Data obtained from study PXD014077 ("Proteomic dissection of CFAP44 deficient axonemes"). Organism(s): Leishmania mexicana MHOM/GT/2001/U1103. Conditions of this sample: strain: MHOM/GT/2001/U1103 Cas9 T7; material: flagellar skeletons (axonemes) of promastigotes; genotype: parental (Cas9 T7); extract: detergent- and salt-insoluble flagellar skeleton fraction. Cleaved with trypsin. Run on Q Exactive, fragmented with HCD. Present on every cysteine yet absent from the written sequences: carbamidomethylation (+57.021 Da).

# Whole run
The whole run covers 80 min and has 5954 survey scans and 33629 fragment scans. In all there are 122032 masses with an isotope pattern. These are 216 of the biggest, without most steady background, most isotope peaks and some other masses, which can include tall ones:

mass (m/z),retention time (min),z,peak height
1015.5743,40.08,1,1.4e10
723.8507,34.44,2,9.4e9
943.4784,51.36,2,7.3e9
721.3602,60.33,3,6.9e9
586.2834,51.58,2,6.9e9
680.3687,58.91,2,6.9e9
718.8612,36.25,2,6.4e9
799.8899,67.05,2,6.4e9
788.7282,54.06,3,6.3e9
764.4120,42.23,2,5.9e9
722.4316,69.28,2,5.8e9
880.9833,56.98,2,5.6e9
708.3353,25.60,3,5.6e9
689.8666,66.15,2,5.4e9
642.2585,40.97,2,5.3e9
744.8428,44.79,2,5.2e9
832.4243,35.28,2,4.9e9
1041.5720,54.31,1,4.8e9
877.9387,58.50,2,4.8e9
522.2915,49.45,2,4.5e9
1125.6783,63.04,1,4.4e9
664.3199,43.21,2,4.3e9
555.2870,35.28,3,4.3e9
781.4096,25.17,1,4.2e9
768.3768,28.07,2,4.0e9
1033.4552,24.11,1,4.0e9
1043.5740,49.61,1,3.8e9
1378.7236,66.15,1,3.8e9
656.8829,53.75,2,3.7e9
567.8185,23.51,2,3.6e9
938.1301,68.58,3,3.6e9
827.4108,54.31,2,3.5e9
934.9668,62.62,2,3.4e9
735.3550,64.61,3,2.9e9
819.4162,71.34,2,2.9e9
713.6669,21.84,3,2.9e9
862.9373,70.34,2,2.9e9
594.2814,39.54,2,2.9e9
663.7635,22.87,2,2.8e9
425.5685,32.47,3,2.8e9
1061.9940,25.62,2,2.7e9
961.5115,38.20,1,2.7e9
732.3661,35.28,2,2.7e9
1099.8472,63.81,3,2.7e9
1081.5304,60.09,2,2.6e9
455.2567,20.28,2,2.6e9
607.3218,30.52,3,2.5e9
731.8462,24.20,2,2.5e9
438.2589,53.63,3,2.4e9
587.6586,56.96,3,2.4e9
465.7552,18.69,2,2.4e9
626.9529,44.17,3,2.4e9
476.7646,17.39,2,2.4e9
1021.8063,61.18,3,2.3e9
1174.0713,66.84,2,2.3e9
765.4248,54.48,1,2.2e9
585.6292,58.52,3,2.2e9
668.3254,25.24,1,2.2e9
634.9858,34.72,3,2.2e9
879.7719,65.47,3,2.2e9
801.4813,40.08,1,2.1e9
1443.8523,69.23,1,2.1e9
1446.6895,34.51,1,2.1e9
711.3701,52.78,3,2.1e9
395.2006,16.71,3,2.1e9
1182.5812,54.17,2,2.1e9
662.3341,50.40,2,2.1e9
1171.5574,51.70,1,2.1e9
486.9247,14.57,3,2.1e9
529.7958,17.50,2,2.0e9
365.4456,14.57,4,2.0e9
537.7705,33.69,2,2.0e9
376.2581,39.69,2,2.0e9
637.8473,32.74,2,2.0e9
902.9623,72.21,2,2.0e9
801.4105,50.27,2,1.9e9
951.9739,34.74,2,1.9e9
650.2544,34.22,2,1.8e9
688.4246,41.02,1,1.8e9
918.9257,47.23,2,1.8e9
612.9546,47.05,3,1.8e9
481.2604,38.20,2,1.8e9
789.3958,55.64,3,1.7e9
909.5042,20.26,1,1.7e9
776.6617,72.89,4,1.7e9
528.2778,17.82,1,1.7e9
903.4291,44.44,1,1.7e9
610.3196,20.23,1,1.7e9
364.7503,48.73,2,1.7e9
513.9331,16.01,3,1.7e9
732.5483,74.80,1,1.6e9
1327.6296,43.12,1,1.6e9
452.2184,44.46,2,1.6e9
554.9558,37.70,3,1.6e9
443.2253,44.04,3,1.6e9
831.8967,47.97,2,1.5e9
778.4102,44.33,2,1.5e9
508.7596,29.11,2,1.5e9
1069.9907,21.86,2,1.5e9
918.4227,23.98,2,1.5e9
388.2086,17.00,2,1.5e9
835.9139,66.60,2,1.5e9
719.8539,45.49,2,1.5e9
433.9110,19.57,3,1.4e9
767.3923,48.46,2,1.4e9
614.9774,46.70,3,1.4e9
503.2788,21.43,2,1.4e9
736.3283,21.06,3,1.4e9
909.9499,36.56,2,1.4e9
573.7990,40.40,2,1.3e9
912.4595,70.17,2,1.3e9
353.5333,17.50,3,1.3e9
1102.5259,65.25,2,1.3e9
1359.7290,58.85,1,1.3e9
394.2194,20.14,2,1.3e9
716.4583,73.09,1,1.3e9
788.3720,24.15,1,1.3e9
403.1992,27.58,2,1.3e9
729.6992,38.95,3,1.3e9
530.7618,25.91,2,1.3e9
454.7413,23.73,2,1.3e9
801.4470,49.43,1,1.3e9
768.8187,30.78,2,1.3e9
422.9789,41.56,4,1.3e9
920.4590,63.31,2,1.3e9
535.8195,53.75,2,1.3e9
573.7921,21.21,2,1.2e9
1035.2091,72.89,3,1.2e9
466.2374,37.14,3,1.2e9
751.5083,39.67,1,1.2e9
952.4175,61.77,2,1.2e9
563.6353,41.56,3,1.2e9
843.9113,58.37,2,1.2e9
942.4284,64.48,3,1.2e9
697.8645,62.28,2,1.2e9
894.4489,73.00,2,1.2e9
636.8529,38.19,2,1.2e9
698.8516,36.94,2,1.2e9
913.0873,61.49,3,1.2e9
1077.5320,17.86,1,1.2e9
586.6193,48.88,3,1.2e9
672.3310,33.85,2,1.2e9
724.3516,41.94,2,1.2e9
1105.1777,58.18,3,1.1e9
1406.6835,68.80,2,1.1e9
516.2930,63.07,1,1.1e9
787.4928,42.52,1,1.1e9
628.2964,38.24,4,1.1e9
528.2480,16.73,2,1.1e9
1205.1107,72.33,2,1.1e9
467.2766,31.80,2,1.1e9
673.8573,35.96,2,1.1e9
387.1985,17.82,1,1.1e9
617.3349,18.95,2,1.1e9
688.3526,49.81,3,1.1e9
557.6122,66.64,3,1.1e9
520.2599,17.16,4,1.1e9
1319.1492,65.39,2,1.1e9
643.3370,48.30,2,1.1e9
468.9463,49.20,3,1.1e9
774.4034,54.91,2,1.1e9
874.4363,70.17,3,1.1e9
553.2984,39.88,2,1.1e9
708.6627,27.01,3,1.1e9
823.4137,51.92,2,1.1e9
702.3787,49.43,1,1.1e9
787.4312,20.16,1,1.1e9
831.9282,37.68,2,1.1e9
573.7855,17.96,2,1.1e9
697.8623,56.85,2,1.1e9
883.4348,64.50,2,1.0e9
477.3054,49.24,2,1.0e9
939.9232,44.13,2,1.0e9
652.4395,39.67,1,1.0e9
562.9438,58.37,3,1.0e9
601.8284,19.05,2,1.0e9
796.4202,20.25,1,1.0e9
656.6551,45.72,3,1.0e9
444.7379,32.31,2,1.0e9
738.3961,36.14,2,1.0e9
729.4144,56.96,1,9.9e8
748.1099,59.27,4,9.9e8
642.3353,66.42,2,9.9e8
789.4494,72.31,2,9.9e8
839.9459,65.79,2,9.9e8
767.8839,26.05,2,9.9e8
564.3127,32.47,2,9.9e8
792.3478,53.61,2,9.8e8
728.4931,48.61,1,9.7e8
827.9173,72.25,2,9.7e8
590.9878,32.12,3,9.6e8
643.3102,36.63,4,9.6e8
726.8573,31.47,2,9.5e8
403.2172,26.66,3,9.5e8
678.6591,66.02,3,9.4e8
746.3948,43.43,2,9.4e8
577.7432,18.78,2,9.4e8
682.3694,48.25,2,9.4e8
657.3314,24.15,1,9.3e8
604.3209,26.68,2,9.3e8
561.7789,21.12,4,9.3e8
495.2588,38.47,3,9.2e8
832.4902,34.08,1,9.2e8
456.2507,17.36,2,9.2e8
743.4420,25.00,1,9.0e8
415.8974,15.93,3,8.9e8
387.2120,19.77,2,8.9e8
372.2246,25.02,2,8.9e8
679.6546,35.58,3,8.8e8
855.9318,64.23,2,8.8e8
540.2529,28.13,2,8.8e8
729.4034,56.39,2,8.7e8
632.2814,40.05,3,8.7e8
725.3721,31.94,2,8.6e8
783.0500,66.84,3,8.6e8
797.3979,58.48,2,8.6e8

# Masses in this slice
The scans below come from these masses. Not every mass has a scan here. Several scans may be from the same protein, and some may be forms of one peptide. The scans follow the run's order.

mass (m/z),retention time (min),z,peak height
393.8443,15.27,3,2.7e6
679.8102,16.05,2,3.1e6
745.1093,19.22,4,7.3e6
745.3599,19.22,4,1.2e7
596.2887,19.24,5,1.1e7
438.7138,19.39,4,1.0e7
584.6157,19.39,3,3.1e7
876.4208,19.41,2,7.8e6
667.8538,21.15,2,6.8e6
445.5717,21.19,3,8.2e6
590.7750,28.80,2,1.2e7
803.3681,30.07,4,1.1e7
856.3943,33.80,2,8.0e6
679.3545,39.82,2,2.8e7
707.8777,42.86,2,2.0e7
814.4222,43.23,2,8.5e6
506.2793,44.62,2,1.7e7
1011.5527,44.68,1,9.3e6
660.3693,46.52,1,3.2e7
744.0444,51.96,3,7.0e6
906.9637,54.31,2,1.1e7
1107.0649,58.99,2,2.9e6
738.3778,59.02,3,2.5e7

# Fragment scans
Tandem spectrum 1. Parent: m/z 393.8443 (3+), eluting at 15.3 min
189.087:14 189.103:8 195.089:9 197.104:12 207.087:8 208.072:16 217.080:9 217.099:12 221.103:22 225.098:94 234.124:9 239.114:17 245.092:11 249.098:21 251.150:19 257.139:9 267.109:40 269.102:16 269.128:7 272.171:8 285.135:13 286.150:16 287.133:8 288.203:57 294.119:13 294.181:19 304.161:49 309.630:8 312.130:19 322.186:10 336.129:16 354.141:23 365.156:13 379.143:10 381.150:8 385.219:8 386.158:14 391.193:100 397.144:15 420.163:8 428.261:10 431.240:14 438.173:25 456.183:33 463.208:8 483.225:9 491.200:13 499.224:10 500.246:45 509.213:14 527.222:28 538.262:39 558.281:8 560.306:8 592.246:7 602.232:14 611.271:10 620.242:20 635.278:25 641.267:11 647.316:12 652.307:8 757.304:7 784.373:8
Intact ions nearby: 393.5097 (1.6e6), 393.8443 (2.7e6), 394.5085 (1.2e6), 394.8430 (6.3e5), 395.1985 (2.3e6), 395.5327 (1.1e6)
Identified fragments:
mz,ion
304.161,y2 +ER
391.193,y3 +S
538.262,y4 +F
652.307,y5 +N
225.098,b2 +SH
312.130,b3 +S
456.183,b5 +SG
527.222,b6 +A
641.267,b7 +N
286.150,y2-18
287.133,y2-17
635.278,y5-17
207.087,b2-18
294.119,b3-18
381.150,b4-18
438.173,b5-18
509.213,b6-18
386.158,b8-17^2+
197.104,a2
499.224,a6
189.087,int(SE-28)
217.080,int(SE)
Likeliest peptide: SHSSGANFSER with an M+1 precursor
Posterior probability: 99%

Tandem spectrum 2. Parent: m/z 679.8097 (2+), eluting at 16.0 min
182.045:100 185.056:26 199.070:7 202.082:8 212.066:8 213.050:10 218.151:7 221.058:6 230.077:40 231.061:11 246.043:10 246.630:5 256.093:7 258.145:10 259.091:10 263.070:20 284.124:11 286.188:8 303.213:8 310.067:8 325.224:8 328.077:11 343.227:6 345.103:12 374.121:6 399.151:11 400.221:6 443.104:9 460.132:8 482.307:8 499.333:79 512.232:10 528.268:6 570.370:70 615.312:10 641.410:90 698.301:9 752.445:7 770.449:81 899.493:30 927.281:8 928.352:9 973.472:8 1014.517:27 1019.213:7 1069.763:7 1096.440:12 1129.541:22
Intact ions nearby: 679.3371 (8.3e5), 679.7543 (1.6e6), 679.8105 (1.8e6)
Identified fragments:
mz,ion
303.213,y2 +KR
499.333,y4 +PV
570.370,y5 +A
641.410,y6 +A
770.449,y7 +E
899.493,y8 +E
1014.517,y9 +D
1129.541,y10 +D
230.077,b2 +DN
345.103,b3 +D
460.132,b4 +D
286.188,y2-17
482.307,y4-17
752.445,y7-18
212.066,b2-18
213.050,b2-17
328.077,b3-17
443.104,b4-17
202.082,a2
231.061,int(DD)
259.091,int(EE)
325.224,int(PVK)
374.121,int(DEE)
Likeliest peptide: DNDDEEAAPVKR
Posterior probability: 90%

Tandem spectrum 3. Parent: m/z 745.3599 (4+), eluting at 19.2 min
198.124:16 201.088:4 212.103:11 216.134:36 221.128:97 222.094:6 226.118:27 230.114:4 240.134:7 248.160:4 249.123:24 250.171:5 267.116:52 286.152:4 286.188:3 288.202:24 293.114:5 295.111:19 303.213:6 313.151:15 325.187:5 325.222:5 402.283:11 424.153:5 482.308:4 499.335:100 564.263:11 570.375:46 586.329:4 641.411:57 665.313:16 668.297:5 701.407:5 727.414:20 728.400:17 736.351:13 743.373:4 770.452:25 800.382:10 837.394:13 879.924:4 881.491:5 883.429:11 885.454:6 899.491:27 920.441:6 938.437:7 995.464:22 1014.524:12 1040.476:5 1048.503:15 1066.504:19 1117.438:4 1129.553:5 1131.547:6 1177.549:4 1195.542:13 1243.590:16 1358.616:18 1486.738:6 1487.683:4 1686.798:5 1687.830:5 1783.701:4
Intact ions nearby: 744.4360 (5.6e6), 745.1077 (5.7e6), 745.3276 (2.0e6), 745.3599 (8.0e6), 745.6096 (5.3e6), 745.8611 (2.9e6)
Identified fragments:
mz,ion
303.213,y2 +KR
402.283,y3 +V
499.335,y4 +P
250.171,y4^2+
570.375,y5 +A
641.411,y6 +A
770.452,y7 +E
899.491,y8 +E
1014.524,y9 +D
1129.553,y10 +D
1243.590,y11 +N
1358.616,y12 +D
1486.738,y13 +K
1686.798,y15 +AE
249.123,b2 +TF
920.441,b9
1048.503,b11 +AG
286.188,y2-17
482.308,y4-17
881.491,y8-18
1131.547,b12-18
1195.542,b24-18^2+
221.128,a2
198.124,int(PQ-28)
201.088,int(AE)
212.103,int(AGT-18)
216.134,int(SK)
226.118,int(PQ)
230.114,int(AGT)
240.134,int(AAP)
313.151,int(PQS)
325.222,int(PVK)
Likeliest peptide: TFSKPQSSGAGTAAAEKDNDDEEAAPVKR with an M+1 precursor
Posterior probability: 99%

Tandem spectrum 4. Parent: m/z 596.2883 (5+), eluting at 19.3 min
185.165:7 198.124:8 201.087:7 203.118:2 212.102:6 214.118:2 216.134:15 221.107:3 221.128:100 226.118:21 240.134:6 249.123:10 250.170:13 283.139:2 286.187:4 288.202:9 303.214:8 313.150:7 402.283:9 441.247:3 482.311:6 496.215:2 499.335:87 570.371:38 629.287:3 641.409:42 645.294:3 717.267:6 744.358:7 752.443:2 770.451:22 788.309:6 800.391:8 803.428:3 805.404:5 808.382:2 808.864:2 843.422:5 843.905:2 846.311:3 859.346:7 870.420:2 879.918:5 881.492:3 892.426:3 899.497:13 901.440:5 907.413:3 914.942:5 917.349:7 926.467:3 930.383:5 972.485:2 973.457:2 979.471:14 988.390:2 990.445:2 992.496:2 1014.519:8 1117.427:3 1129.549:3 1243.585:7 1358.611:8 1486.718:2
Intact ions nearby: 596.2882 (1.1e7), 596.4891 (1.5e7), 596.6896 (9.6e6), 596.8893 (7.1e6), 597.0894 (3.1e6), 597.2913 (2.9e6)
Compared with scan 2, this peptide measures about 1618.80 Da heavier. Shared peaks include that scan's y2, y4, y5, y6, y7, y8, y9 and y10.
Identified fragments:
mz,ion
303.214,y2 +KR
402.283,y3 +V
499.335,y4 +P
250.170,y4^2+
570.371,y5 +A
641.409,y6 +A
770.451,y7 +E
899.497,y8 +E
1014.519,y9 +D
1129.549,y10 +D
1243.585,y11 +N
1358.611,y12 +D
1486.718,y13 +K
808.382,y14^2+ +E
843.905,y15^2+ +A
914.942,y17^2+ +AA
249.123,b2 +TF
286.187,y2-17
482.311,y4-17
752.443,y7-18
881.492,y8-18
441.247,y8-18^2+
870.420,y16-18^2+
221.128,a2
198.124,int(PQ-28)
201.087,int(AE)
214.118,int(AAA)
216.134,int(SK)
226.118,int(PQ)
240.134,int(AAP)
313.150,int(PQS)
Likeliest peptide: TFSKPQSSGAGTAAAEKDNDDEEAAPVKR
Posterior probability: 99%

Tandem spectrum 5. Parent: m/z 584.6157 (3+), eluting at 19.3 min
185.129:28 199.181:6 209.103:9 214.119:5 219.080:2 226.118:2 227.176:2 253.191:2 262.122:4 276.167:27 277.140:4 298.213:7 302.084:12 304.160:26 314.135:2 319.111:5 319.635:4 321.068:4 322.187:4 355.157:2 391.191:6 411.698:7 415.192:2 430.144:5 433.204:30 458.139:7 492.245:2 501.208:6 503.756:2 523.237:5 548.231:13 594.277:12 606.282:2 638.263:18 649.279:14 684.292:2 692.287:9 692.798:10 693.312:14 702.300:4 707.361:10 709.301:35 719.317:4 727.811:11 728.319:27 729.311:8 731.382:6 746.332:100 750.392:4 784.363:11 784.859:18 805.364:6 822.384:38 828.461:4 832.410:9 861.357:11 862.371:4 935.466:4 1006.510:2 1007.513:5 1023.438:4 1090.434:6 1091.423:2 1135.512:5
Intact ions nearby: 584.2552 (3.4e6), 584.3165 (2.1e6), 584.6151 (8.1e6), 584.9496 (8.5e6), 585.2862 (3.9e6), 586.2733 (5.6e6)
Identified fragments:
mz,ion
304.160,y2 +ER
433.204,y3 +E
548.231,y4 +D
649.279,y5 +T
746.332,y6 +P
861.357,y7 +D
1090.434,y9 +ND
727.811,y12^2+ +AHR
784.363,y13^2+ +L
185.129,b2 +AL
298.213,b3 +L
1006.510,b9
503.756,b9^2+
415.192,y3-18
728.319,y6-18
729.311,y6-17
199.181,int(LL-28)
209.103,int(AH)
227.176,int(LL)
314.135,int(DPT)
322.187,int(LAH)
501.208,int(RNDD)
523.237,int(HRND)
784.859,y13^2+ M+1
Likeliest peptide: ALLAHRNDDPTDEER
Posterior probability: 99%

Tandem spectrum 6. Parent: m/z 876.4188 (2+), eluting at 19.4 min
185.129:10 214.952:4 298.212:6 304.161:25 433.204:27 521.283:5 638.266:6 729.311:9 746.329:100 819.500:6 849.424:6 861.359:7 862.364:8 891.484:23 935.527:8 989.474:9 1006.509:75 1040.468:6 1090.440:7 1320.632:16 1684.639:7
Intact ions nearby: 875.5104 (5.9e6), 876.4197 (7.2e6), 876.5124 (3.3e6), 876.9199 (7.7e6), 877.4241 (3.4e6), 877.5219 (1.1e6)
The same neutral mass as scan 5, at another charge and at about the same time. Recurring here: that scan's b2, b3, b9, y2, y3, y6, y7 and y9.
Identified fragments:
mz,ion
304.161,y2 +ER
433.204,y3 +E
746.329,y6 +PTD
861.359,y7 +D
1090.440,y9 +ND
185.129,b2 +AL
298.212,b3 +L
891.484,b8
1006.509,b9 +D
729.311,y6-17
989.474,b9-17
862.364,y7 M+1
Likeliest peptide: ALLAHRNDDPTDEER
Posterior probability: 99%

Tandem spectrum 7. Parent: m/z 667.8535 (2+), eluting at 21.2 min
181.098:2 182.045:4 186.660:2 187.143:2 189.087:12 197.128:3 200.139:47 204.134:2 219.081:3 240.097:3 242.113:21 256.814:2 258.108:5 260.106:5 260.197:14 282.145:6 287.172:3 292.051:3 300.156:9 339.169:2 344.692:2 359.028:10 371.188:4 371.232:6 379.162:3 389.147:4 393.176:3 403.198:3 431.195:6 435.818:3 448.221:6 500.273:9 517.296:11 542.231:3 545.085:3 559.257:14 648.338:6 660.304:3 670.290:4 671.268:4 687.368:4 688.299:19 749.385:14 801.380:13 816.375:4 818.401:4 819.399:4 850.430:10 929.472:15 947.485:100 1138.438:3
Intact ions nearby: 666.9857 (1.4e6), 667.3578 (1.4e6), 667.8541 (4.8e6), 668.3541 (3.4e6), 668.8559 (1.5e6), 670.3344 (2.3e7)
Identified fragments:
mz,ion
260.197,y2 +LK
517.296,y4 +QE
648.338,y5 +M
749.385,y6 +T
850.430,y7 +T
947.485,y8 +P
189.087,b2 +TS
687.368,b7
818.401,b8 +M
371.232,y3-18
500.273,y4-17
929.472,y8-18
242.113,b3-18
371.188,b4-17
801.380,b8-17
200.139,int(AK)
240.097,int(QE-18)
258.108,int(QE)
260.106,int(MQ)
282.145,int(PTT-18)
287.172,int(SAK)
300.156,int(PTT)
389.147,int(MQE)
431.195,int(PTTM)
559.257,int(PTTMQ)
688.299,int(PTTMQE)
Likeliest peptide: TSAKPTTMQELK
Posterior probability: 99%

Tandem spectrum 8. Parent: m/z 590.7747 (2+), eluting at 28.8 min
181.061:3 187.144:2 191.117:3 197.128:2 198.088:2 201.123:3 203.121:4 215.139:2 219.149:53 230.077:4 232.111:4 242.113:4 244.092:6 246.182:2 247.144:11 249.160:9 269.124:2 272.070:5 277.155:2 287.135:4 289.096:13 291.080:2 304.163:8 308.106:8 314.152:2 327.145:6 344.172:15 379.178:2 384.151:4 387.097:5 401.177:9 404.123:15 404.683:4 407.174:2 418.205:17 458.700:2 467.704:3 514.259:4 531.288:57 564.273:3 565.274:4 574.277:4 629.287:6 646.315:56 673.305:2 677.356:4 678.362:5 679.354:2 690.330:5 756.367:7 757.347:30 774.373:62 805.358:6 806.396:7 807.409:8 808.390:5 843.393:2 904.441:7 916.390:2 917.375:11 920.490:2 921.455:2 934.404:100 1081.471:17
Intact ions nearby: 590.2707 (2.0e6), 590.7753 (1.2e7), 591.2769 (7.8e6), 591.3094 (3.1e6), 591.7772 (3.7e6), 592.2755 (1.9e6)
Identified fragments:
mz,ion
304.163,y2 +ER
418.205,y3 +N
531.288,y4 +L
646.315,y5 +D
774.373,y6 +Q
934.404,y7 +C
467.704,y7^2+
1081.471,y8 +F
247.144,b2 +VF
407.174,b3 +C
287.135,y2-17
401.177,y3-17
514.259,y4-17
629.287,y5-17
756.367,y6-18
757.347,y6-17
916.390,y7-18
917.375,y7-17
458.700,y7-18^2+
219.149,a2
379.178,a3
244.092,int(QD)
289.096,int(CQ)
308.106,int(FC)
404.123,int(CQD)
Likeliest peptide: VFCQDLNER
Posterior probability: 99%

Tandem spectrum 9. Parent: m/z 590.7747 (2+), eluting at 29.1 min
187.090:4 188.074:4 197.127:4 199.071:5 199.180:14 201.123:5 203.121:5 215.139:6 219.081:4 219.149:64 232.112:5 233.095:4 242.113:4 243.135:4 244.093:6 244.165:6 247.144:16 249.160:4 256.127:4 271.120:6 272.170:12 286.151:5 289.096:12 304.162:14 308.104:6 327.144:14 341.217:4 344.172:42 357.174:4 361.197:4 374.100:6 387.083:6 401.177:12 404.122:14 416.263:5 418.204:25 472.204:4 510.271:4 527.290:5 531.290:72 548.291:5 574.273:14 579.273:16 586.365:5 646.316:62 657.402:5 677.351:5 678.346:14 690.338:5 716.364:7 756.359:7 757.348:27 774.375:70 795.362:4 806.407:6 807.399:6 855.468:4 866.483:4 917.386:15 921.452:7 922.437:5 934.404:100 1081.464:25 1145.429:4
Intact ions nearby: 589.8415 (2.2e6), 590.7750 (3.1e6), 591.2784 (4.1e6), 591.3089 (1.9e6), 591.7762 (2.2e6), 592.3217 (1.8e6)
The same precursor as scan 8 and at about the same time. The peaks in common include that scan's b2, y2, y3, y4, y5, y6, y7 and y8.
Identified fragments:
mz,ion
304.162,y2 +ER
418.204,y3 +N
531.290,y4 +L
646.316,y5 +D
774.375,y6 +Q
934.404,y7 +C
1081.464,y8 +F
247.144,b2 +VF
286.151,y2-18
401.177,y3-17
756.359,y6-18
757.348,y6-17
917.386,y7-17
219.149,a2
244.093,int(QD)
289.096,int(CQ)
308.104,int(FC)
357.174,int(QDL)
404.122,int(CQD)
472.204,int(DLNE)
Likeliest peptide: VFCQDLNER
Posterior probability: 99%

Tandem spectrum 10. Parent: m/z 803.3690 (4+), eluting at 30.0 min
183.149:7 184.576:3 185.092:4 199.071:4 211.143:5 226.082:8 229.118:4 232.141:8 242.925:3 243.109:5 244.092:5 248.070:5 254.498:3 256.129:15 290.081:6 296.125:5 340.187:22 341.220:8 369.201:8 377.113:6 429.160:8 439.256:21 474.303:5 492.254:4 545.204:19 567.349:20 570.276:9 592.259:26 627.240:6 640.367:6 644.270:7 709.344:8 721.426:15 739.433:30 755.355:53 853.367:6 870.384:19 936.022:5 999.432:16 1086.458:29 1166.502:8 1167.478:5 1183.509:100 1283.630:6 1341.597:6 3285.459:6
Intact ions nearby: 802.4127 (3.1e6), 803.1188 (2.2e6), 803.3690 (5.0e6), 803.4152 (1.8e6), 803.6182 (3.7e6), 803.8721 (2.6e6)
Identified fragments: none
Likeliest peptide: none found

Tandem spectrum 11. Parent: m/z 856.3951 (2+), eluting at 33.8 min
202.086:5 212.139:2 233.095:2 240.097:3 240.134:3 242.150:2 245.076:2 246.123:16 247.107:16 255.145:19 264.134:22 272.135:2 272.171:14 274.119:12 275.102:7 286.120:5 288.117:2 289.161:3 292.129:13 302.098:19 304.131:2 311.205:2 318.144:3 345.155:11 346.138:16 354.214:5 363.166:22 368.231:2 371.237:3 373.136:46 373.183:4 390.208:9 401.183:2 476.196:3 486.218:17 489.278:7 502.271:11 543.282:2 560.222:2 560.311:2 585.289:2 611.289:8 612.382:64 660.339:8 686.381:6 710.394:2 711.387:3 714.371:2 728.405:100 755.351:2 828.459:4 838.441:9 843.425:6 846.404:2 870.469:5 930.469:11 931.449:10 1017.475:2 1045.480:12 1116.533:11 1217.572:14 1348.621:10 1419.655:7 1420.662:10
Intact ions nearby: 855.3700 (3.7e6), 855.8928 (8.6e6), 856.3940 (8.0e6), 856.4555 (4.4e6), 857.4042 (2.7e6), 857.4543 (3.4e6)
Identified fragments:
mz,ion
289.161,y2 +NR
390.208,y3 +T
489.278,y4 +V
560.311,y5 +A
728.405,y7 +PA
843.425,y8 +D
930.469,y9 +S
1045.480,y10 +D
1116.533,y11 +A
1217.572,y12 +T
1348.621,y13 +M
1419.655,y14 +A
292.129,b2 +QY
363.166,b3 +A
272.135,y2-17
373.183,y3-17
543.282,y5-17
710.394,y7-18
711.387,y7-17
274.119,b2-18
275.102,b2-17
345.155,b3-18
346.138,b3-17
476.196,b4-18
264.134,a2
233.095,int(MT)
240.134,int(PAA)
242.150,int(AAV)
286.120,int(AMT-18)
288.117,int(TAD)
304.131,int(AMT)
1420.662,y14 M+1
Likeliest peptide: QYAMTADSDPAAVTNR with an M+1 precursor
Posterior probability: 99%

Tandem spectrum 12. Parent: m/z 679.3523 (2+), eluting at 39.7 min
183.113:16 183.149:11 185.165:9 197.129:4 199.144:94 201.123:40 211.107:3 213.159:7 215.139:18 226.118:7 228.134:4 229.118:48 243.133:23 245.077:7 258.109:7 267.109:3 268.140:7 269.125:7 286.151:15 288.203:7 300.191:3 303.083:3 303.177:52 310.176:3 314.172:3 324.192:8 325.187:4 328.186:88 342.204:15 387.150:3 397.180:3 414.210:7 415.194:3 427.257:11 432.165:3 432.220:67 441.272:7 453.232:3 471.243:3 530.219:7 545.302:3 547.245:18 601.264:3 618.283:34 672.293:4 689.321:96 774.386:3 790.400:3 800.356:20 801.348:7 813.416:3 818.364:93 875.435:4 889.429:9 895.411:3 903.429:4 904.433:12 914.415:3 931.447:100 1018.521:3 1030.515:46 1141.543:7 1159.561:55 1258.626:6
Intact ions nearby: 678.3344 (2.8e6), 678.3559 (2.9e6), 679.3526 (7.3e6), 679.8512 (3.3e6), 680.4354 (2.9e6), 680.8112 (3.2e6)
Identified fragments:
mz,ion
303.177,y2 +QR
432.220,y3 +E
547.245,y4 +D
618.283,y5 +A
689.321,y6 +A
818.364,y7 +E
931.447,y8 +L
1030.515,y9 +V
1159.561,y10 +E
1258.626,y11 +V
199.144,b2 +VV
328.186,b3 +E
427.257,b4 +V
286.151,y2-17
414.210,y3-18
415.194,y3-17
530.219,y4-17
672.293,y6-17
800.356,y7-18
914.415,y8-17
1141.543,y10-18
310.176,b3-18
300.191,a3
185.165,int(VL-28)
201.123,int(VE-28)
211.107,int(VE-18)
213.159,int(VL)
215.139,int(LE-28)
229.118,int(VE)
243.133,int(LE)
245.077,int(DE)
258.109,int(EQ)
314.172,int(LEA)
324.192,int(EVL-18)
342.204,int(EVL)
387.150,int(EAAD)
441.272,int(VEVL)
471.243,int(EVLE)
Likeliest peptide: VVEVLEAADEQR
Posterior probability: 99%

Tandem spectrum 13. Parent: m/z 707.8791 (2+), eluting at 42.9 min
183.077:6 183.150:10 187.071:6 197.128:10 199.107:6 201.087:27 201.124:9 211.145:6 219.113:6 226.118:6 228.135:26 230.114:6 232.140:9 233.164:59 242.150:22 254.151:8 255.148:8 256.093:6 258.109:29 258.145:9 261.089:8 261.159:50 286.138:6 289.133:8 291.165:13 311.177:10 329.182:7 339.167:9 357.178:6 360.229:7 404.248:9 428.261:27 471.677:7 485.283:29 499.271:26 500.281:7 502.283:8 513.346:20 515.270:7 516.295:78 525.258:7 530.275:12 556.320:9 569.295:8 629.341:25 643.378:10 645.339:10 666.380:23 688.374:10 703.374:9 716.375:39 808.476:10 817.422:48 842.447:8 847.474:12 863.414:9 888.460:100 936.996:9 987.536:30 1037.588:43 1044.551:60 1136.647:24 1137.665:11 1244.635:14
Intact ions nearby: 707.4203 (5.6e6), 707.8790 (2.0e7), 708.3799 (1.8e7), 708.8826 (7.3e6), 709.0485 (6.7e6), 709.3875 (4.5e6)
Identified fragments:
mz,ion
516.295,y4
645.339,y5 +E
716.375,y6 +A
817.422,y7 +T
888.460,y8 +A
987.536,y9 +V
1044.551,y10 +G
1244.635,y12 +AE
242.150,b3 +AVA
289.133,y2-17
499.271,y4-17
228.135,int(GVA)
258.109,int(AEG)
286.138,int(EGV)
329.182,int(GVAT)
357.178,int(VAEG)
Likeliest peptide: AVAEGVATAEPLMR
Posterior probability: 90%

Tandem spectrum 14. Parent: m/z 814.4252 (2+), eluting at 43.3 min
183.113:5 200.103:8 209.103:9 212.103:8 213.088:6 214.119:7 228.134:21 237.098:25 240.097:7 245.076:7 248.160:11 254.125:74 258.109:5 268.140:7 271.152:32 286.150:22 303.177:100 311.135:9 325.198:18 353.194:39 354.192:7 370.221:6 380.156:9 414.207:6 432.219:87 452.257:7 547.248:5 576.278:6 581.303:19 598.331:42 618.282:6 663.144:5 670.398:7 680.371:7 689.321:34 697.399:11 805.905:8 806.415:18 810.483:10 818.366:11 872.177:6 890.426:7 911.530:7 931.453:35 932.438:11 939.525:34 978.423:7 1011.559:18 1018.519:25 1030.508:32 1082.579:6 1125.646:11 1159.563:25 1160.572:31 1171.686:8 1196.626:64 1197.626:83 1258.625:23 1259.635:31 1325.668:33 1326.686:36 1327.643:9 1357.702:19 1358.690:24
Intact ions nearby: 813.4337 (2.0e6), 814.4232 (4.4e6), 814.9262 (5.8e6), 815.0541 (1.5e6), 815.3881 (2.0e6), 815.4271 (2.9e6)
Compared with scan 12, the neutral mass is about 270.15 Da heavier. Recurring here: scan 12's y4, y5, y6, y7, y8, y9, y10 and y11. Moved by the same mass: scan 12's b3 to 598.331 (b5 here), b4 to 697.399 (b6 here).
Identified fragments:
mz,ion
303.177,y2 +QR
432.219,y3 +E
547.248,y4 +D
618.282,y5 +A
689.321,y6 +A
818.366,y7 +E
931.453,y8 +L
1030.508,y9 +V
1159.563,y10 +E
1258.625,y11 +V
1357.702,y12 +V
271.152,b2 +NR
370.221,b3 +V
598.331,b5 +VE
697.399,b6 +V
810.483,b7 +L
939.525,b8 +E
1196.626,b11 +AAD
1325.668,b12 +E
286.150,y2-17
414.207,y3-18
254.125,b2-17
353.194,b3-17
452.257,b4-17
581.303,b5-17
680.371,b6-17
911.530,a8
805.905,parent-17^2+
240.097,int(EQ-18)
245.076,int(DE)
258.109,int(EQ)
1160.572,y10 M+1
1197.626,b11 M+1
1259.635,y11 M+1
Likeliest peptide: NRVVEVLEAADEQR
Posterior probability: 99%

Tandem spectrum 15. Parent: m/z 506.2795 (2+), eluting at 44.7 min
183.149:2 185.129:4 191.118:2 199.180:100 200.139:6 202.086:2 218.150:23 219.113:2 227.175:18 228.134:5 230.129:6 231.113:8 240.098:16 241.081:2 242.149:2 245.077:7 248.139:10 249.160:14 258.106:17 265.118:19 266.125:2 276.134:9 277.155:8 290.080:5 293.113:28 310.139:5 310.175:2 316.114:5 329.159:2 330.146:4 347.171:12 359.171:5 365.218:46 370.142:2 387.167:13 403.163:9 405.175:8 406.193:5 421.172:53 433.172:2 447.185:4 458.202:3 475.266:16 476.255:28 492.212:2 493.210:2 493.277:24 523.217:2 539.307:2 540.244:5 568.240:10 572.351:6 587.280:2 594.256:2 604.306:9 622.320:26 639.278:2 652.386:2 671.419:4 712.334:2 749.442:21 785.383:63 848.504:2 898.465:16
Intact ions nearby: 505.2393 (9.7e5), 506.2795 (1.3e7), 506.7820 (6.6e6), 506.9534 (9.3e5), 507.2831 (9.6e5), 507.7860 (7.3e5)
Identified fragments:
mz,ion
218.150,y2 +AK
365.218,y3 +F
493.277,y4 +Q
622.320,y5 +E
785.383,y6 +Y
898.465,y7 +L
227.175,b2 +LL
200.139,y2-18
475.266,y4-18
476.255,y4-17
604.306,y5-18
199.180,a2
191.118,int(FA-28)
219.113,int(FA)
248.139,int(QF-28)
249.160,int(LY-28)
265.118,int(YE-28)
276.134,int(QF)
277.155,int(LY)
293.113,int(YE)
347.171,int(QFA)
387.167,int(EQF-18)
403.163,int(YEQ-18)
405.175,int(EQF)
421.172,int(YEQ)
568.240,int(YEQF)
Likeliest peptide: LLYEQFAK
Posterior probability: 99%

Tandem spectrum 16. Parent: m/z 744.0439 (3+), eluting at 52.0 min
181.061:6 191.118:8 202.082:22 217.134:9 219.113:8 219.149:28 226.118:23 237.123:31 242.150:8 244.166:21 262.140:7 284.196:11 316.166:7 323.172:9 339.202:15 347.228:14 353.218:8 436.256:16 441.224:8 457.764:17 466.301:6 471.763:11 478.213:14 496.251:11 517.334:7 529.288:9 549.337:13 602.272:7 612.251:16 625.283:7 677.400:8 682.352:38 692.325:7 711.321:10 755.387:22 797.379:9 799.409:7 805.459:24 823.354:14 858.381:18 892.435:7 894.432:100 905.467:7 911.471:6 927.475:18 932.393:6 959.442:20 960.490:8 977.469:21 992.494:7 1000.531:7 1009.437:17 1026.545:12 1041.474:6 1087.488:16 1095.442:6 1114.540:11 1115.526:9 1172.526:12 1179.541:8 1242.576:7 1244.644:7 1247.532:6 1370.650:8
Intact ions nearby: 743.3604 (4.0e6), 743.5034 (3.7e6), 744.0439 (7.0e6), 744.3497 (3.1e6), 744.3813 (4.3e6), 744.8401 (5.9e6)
Identified fragments:
mz,ion
496.251,y4
682.352,y6 +SV
797.379,y7 +D
894.432,y8 +P
1041.474,y9 +M[+15.9949]
977.469,y9-64
1370.650,y12-64
219.149,a2
323.172,int(PPQ)
339.202,int(PQL)
436.256,int(PPQL)
549.337,int(PPQLI)
677.400,int(PPQLIQ)
Likeliest peptide: FVPPQLIQQHM[+15.9949]PDSVSSFR with an M+1 precursor
Posterior probability: 85%

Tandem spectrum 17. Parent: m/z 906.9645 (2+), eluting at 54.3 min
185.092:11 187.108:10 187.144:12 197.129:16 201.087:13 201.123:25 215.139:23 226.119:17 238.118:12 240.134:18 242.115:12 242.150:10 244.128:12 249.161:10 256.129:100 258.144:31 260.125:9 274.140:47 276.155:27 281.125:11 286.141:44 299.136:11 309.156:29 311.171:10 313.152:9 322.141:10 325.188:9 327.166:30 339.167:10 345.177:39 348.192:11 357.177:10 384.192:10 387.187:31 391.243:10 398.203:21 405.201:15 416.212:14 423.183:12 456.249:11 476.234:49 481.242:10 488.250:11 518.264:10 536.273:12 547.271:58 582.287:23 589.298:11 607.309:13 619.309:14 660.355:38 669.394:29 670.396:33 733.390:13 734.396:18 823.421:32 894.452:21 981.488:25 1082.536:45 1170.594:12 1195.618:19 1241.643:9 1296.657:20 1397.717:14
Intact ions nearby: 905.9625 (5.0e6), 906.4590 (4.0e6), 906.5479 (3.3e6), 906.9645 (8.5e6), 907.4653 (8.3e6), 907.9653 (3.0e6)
Identified fragments:
mz,ion
276.155,y2 +EK
405.201,y3 +E
476.234,y4 +A
547.271,y5 +A
660.355,y6 +L
823.421,y7 +Y
894.452,y8 +A
981.488,y9 +S
1082.536,y10 +T
1195.618,y11 +I
1296.657,y12 +T
1397.717,y13 +T
274.140,b3 +SSV
345.177,b4 +A
416.212,b5 +A
258.144,y2-18
387.187,y3-18
256.129,b3-18
327.166,b4-18
398.203,b5-18
187.108,int(SV)
187.144,int(TI-28)
197.129,int(TI-18)
201.087,int(AE)
215.139,int(TI)
226.119,int(AAT-18)
242.115,int(TSA-18)
242.150,int(VAA)
244.128,int(AAT)
260.125,int(TSA)
322.141,int(SAY)
348.192,int(AYL)
Likeliest peptide: SSVAATTITSAYLAAEEK
Posterior probability: 99%

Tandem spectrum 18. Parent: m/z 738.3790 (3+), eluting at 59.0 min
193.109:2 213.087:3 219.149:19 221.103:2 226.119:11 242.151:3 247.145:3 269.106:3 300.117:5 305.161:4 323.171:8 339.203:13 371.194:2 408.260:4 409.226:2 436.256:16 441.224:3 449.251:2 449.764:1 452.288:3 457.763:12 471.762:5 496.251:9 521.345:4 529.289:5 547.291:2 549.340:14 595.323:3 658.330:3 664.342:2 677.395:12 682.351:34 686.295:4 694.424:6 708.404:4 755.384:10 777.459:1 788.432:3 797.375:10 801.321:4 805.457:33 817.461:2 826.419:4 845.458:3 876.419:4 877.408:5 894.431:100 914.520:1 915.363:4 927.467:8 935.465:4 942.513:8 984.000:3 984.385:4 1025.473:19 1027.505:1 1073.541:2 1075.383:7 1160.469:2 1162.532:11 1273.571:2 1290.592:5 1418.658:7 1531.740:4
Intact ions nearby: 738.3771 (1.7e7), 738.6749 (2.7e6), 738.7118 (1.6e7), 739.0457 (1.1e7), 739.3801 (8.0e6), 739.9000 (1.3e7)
Identified fragments:
mz,ion
409.226,y3 +SFR
496.251,y4 +S
595.323,y5 +V
682.351,y6 +S
797.375,y7 +D
894.431,y8 +P
1025.473,y9 +M
1162.532,y10 +H
1290.592,y11 +Q
1418.658,y12 +Q
1531.740,y13 +I
935.465,y16^2+ +PQL
984.000,y17^2+ +P
247.145,b2 +FV
305.161,y2-17
664.342,y6-18
876.419,y8-18
877.408,y8-17
1273.571,y11-17
777.459,b7-18
219.149,a2
213.087,int(PD)
226.119,int(PQ)
242.151,int(QL)
269.106,int(HM)
300.117,int(PDS)
323.171,int(PPQ)
339.203,int(PQL)
436.256,int(PPQL)
452.288,int(PQLI)
549.340,int(PPQLI)
677.395,int(PPQLIQ)
708.404,int(PQLIQQ)
Likeliest peptide: FVPPQLIQQHMPDSVSSFR
Posterior probability: 99%

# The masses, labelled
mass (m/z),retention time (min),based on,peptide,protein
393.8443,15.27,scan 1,SHSSGANFSER with an M+1 precursor,Uncharacterized protein (E9AVK4)
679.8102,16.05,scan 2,DNDDEEAAPVKR,Uncharacterized protein (E9AVK4)
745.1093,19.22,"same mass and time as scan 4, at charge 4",TFSKPQSSGAGTAAAEKDNDDEEAAPVKR,Uncharacterized protein (E9AVK4)
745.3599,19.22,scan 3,TFSKPQSSGAGTAAAEKDNDDEEAAPVKR with an M+1 precursor,Uncharacterized protein (E9AVK4)
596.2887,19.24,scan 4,TFSKPQSSGAGTAAAEKDNDDEEAAPVKR,Uncharacterized protein (E9AVK4)
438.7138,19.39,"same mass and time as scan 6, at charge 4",ALLAHRNDDPTDEER,Uncharacterized protein (E9AVK4)
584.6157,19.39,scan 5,ALLAHRNDDPTDEER,Uncharacterized protein (E9AVK4)
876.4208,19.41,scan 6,ALLAHRNDDPTDEER,Uncharacterized protein (E9AVK4)
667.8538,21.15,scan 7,TSAKPTTMQELK,Uncharacterized protein (E9AVK4)
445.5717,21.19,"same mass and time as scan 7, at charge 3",TSAKPTTMQELK,Uncharacterized protein (E9AVK4)
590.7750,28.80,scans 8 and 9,VFCQDLNER,Uncharacterized protein (E9AVK4)
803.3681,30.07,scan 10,unknown,-
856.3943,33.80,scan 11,QYAMTADSDPAAVTNR with an M+1 precursor,Uncharacterized protein (E9AVK4)
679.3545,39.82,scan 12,VVEVLEAADEQR,Uncharacterized protein (E9AVK4)
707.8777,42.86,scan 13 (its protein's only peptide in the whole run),AVAEGVATAEPLMR,Glycerol-3-phosphate dehydrogenase [NAD(+)] (E9AN61) (rests on one peptide)
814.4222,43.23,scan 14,NRVVEVLEAADEQR,Uncharacterized protein (E9AVK4)
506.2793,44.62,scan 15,LLYEQFAK,Uncharacterized protein (E9AVK4)
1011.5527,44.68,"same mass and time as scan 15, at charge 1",LLYEQFAK,Uncharacterized protein (E9AVK4)
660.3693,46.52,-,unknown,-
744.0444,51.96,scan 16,FVPPQLIQQHM[+15.9949]PDSVSSFR with an M+1 precursor,Uncharacterized protein (E9AVK4)
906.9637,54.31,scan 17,SSVAATTITSAYLAAEEK,Uncharacterized protein (E9AVK4)
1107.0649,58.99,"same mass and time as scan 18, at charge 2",FVPPQLIQQHMPDSVSSFR,Uncharacterized protein (E9AVK4)
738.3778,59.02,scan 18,FVPPQLIQQHMPDSVSSFR,Uncharacterized protein (E9AVK4)

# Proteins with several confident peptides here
- Scans 1, 2, 3, 4, 5, 6, 7, 8, 9, 11, 12, 14, 15, 16, 17 and 18: 12 peptides of Uncharacterized protein (LMXM_22_0210, E9AVK4). These scans cover residues 12-22, 157-165, 169-187, 220-248, 658-669, 686-701, 773-790, 809-822, 1407-1414 and 1437-1451 of its 1537 residues.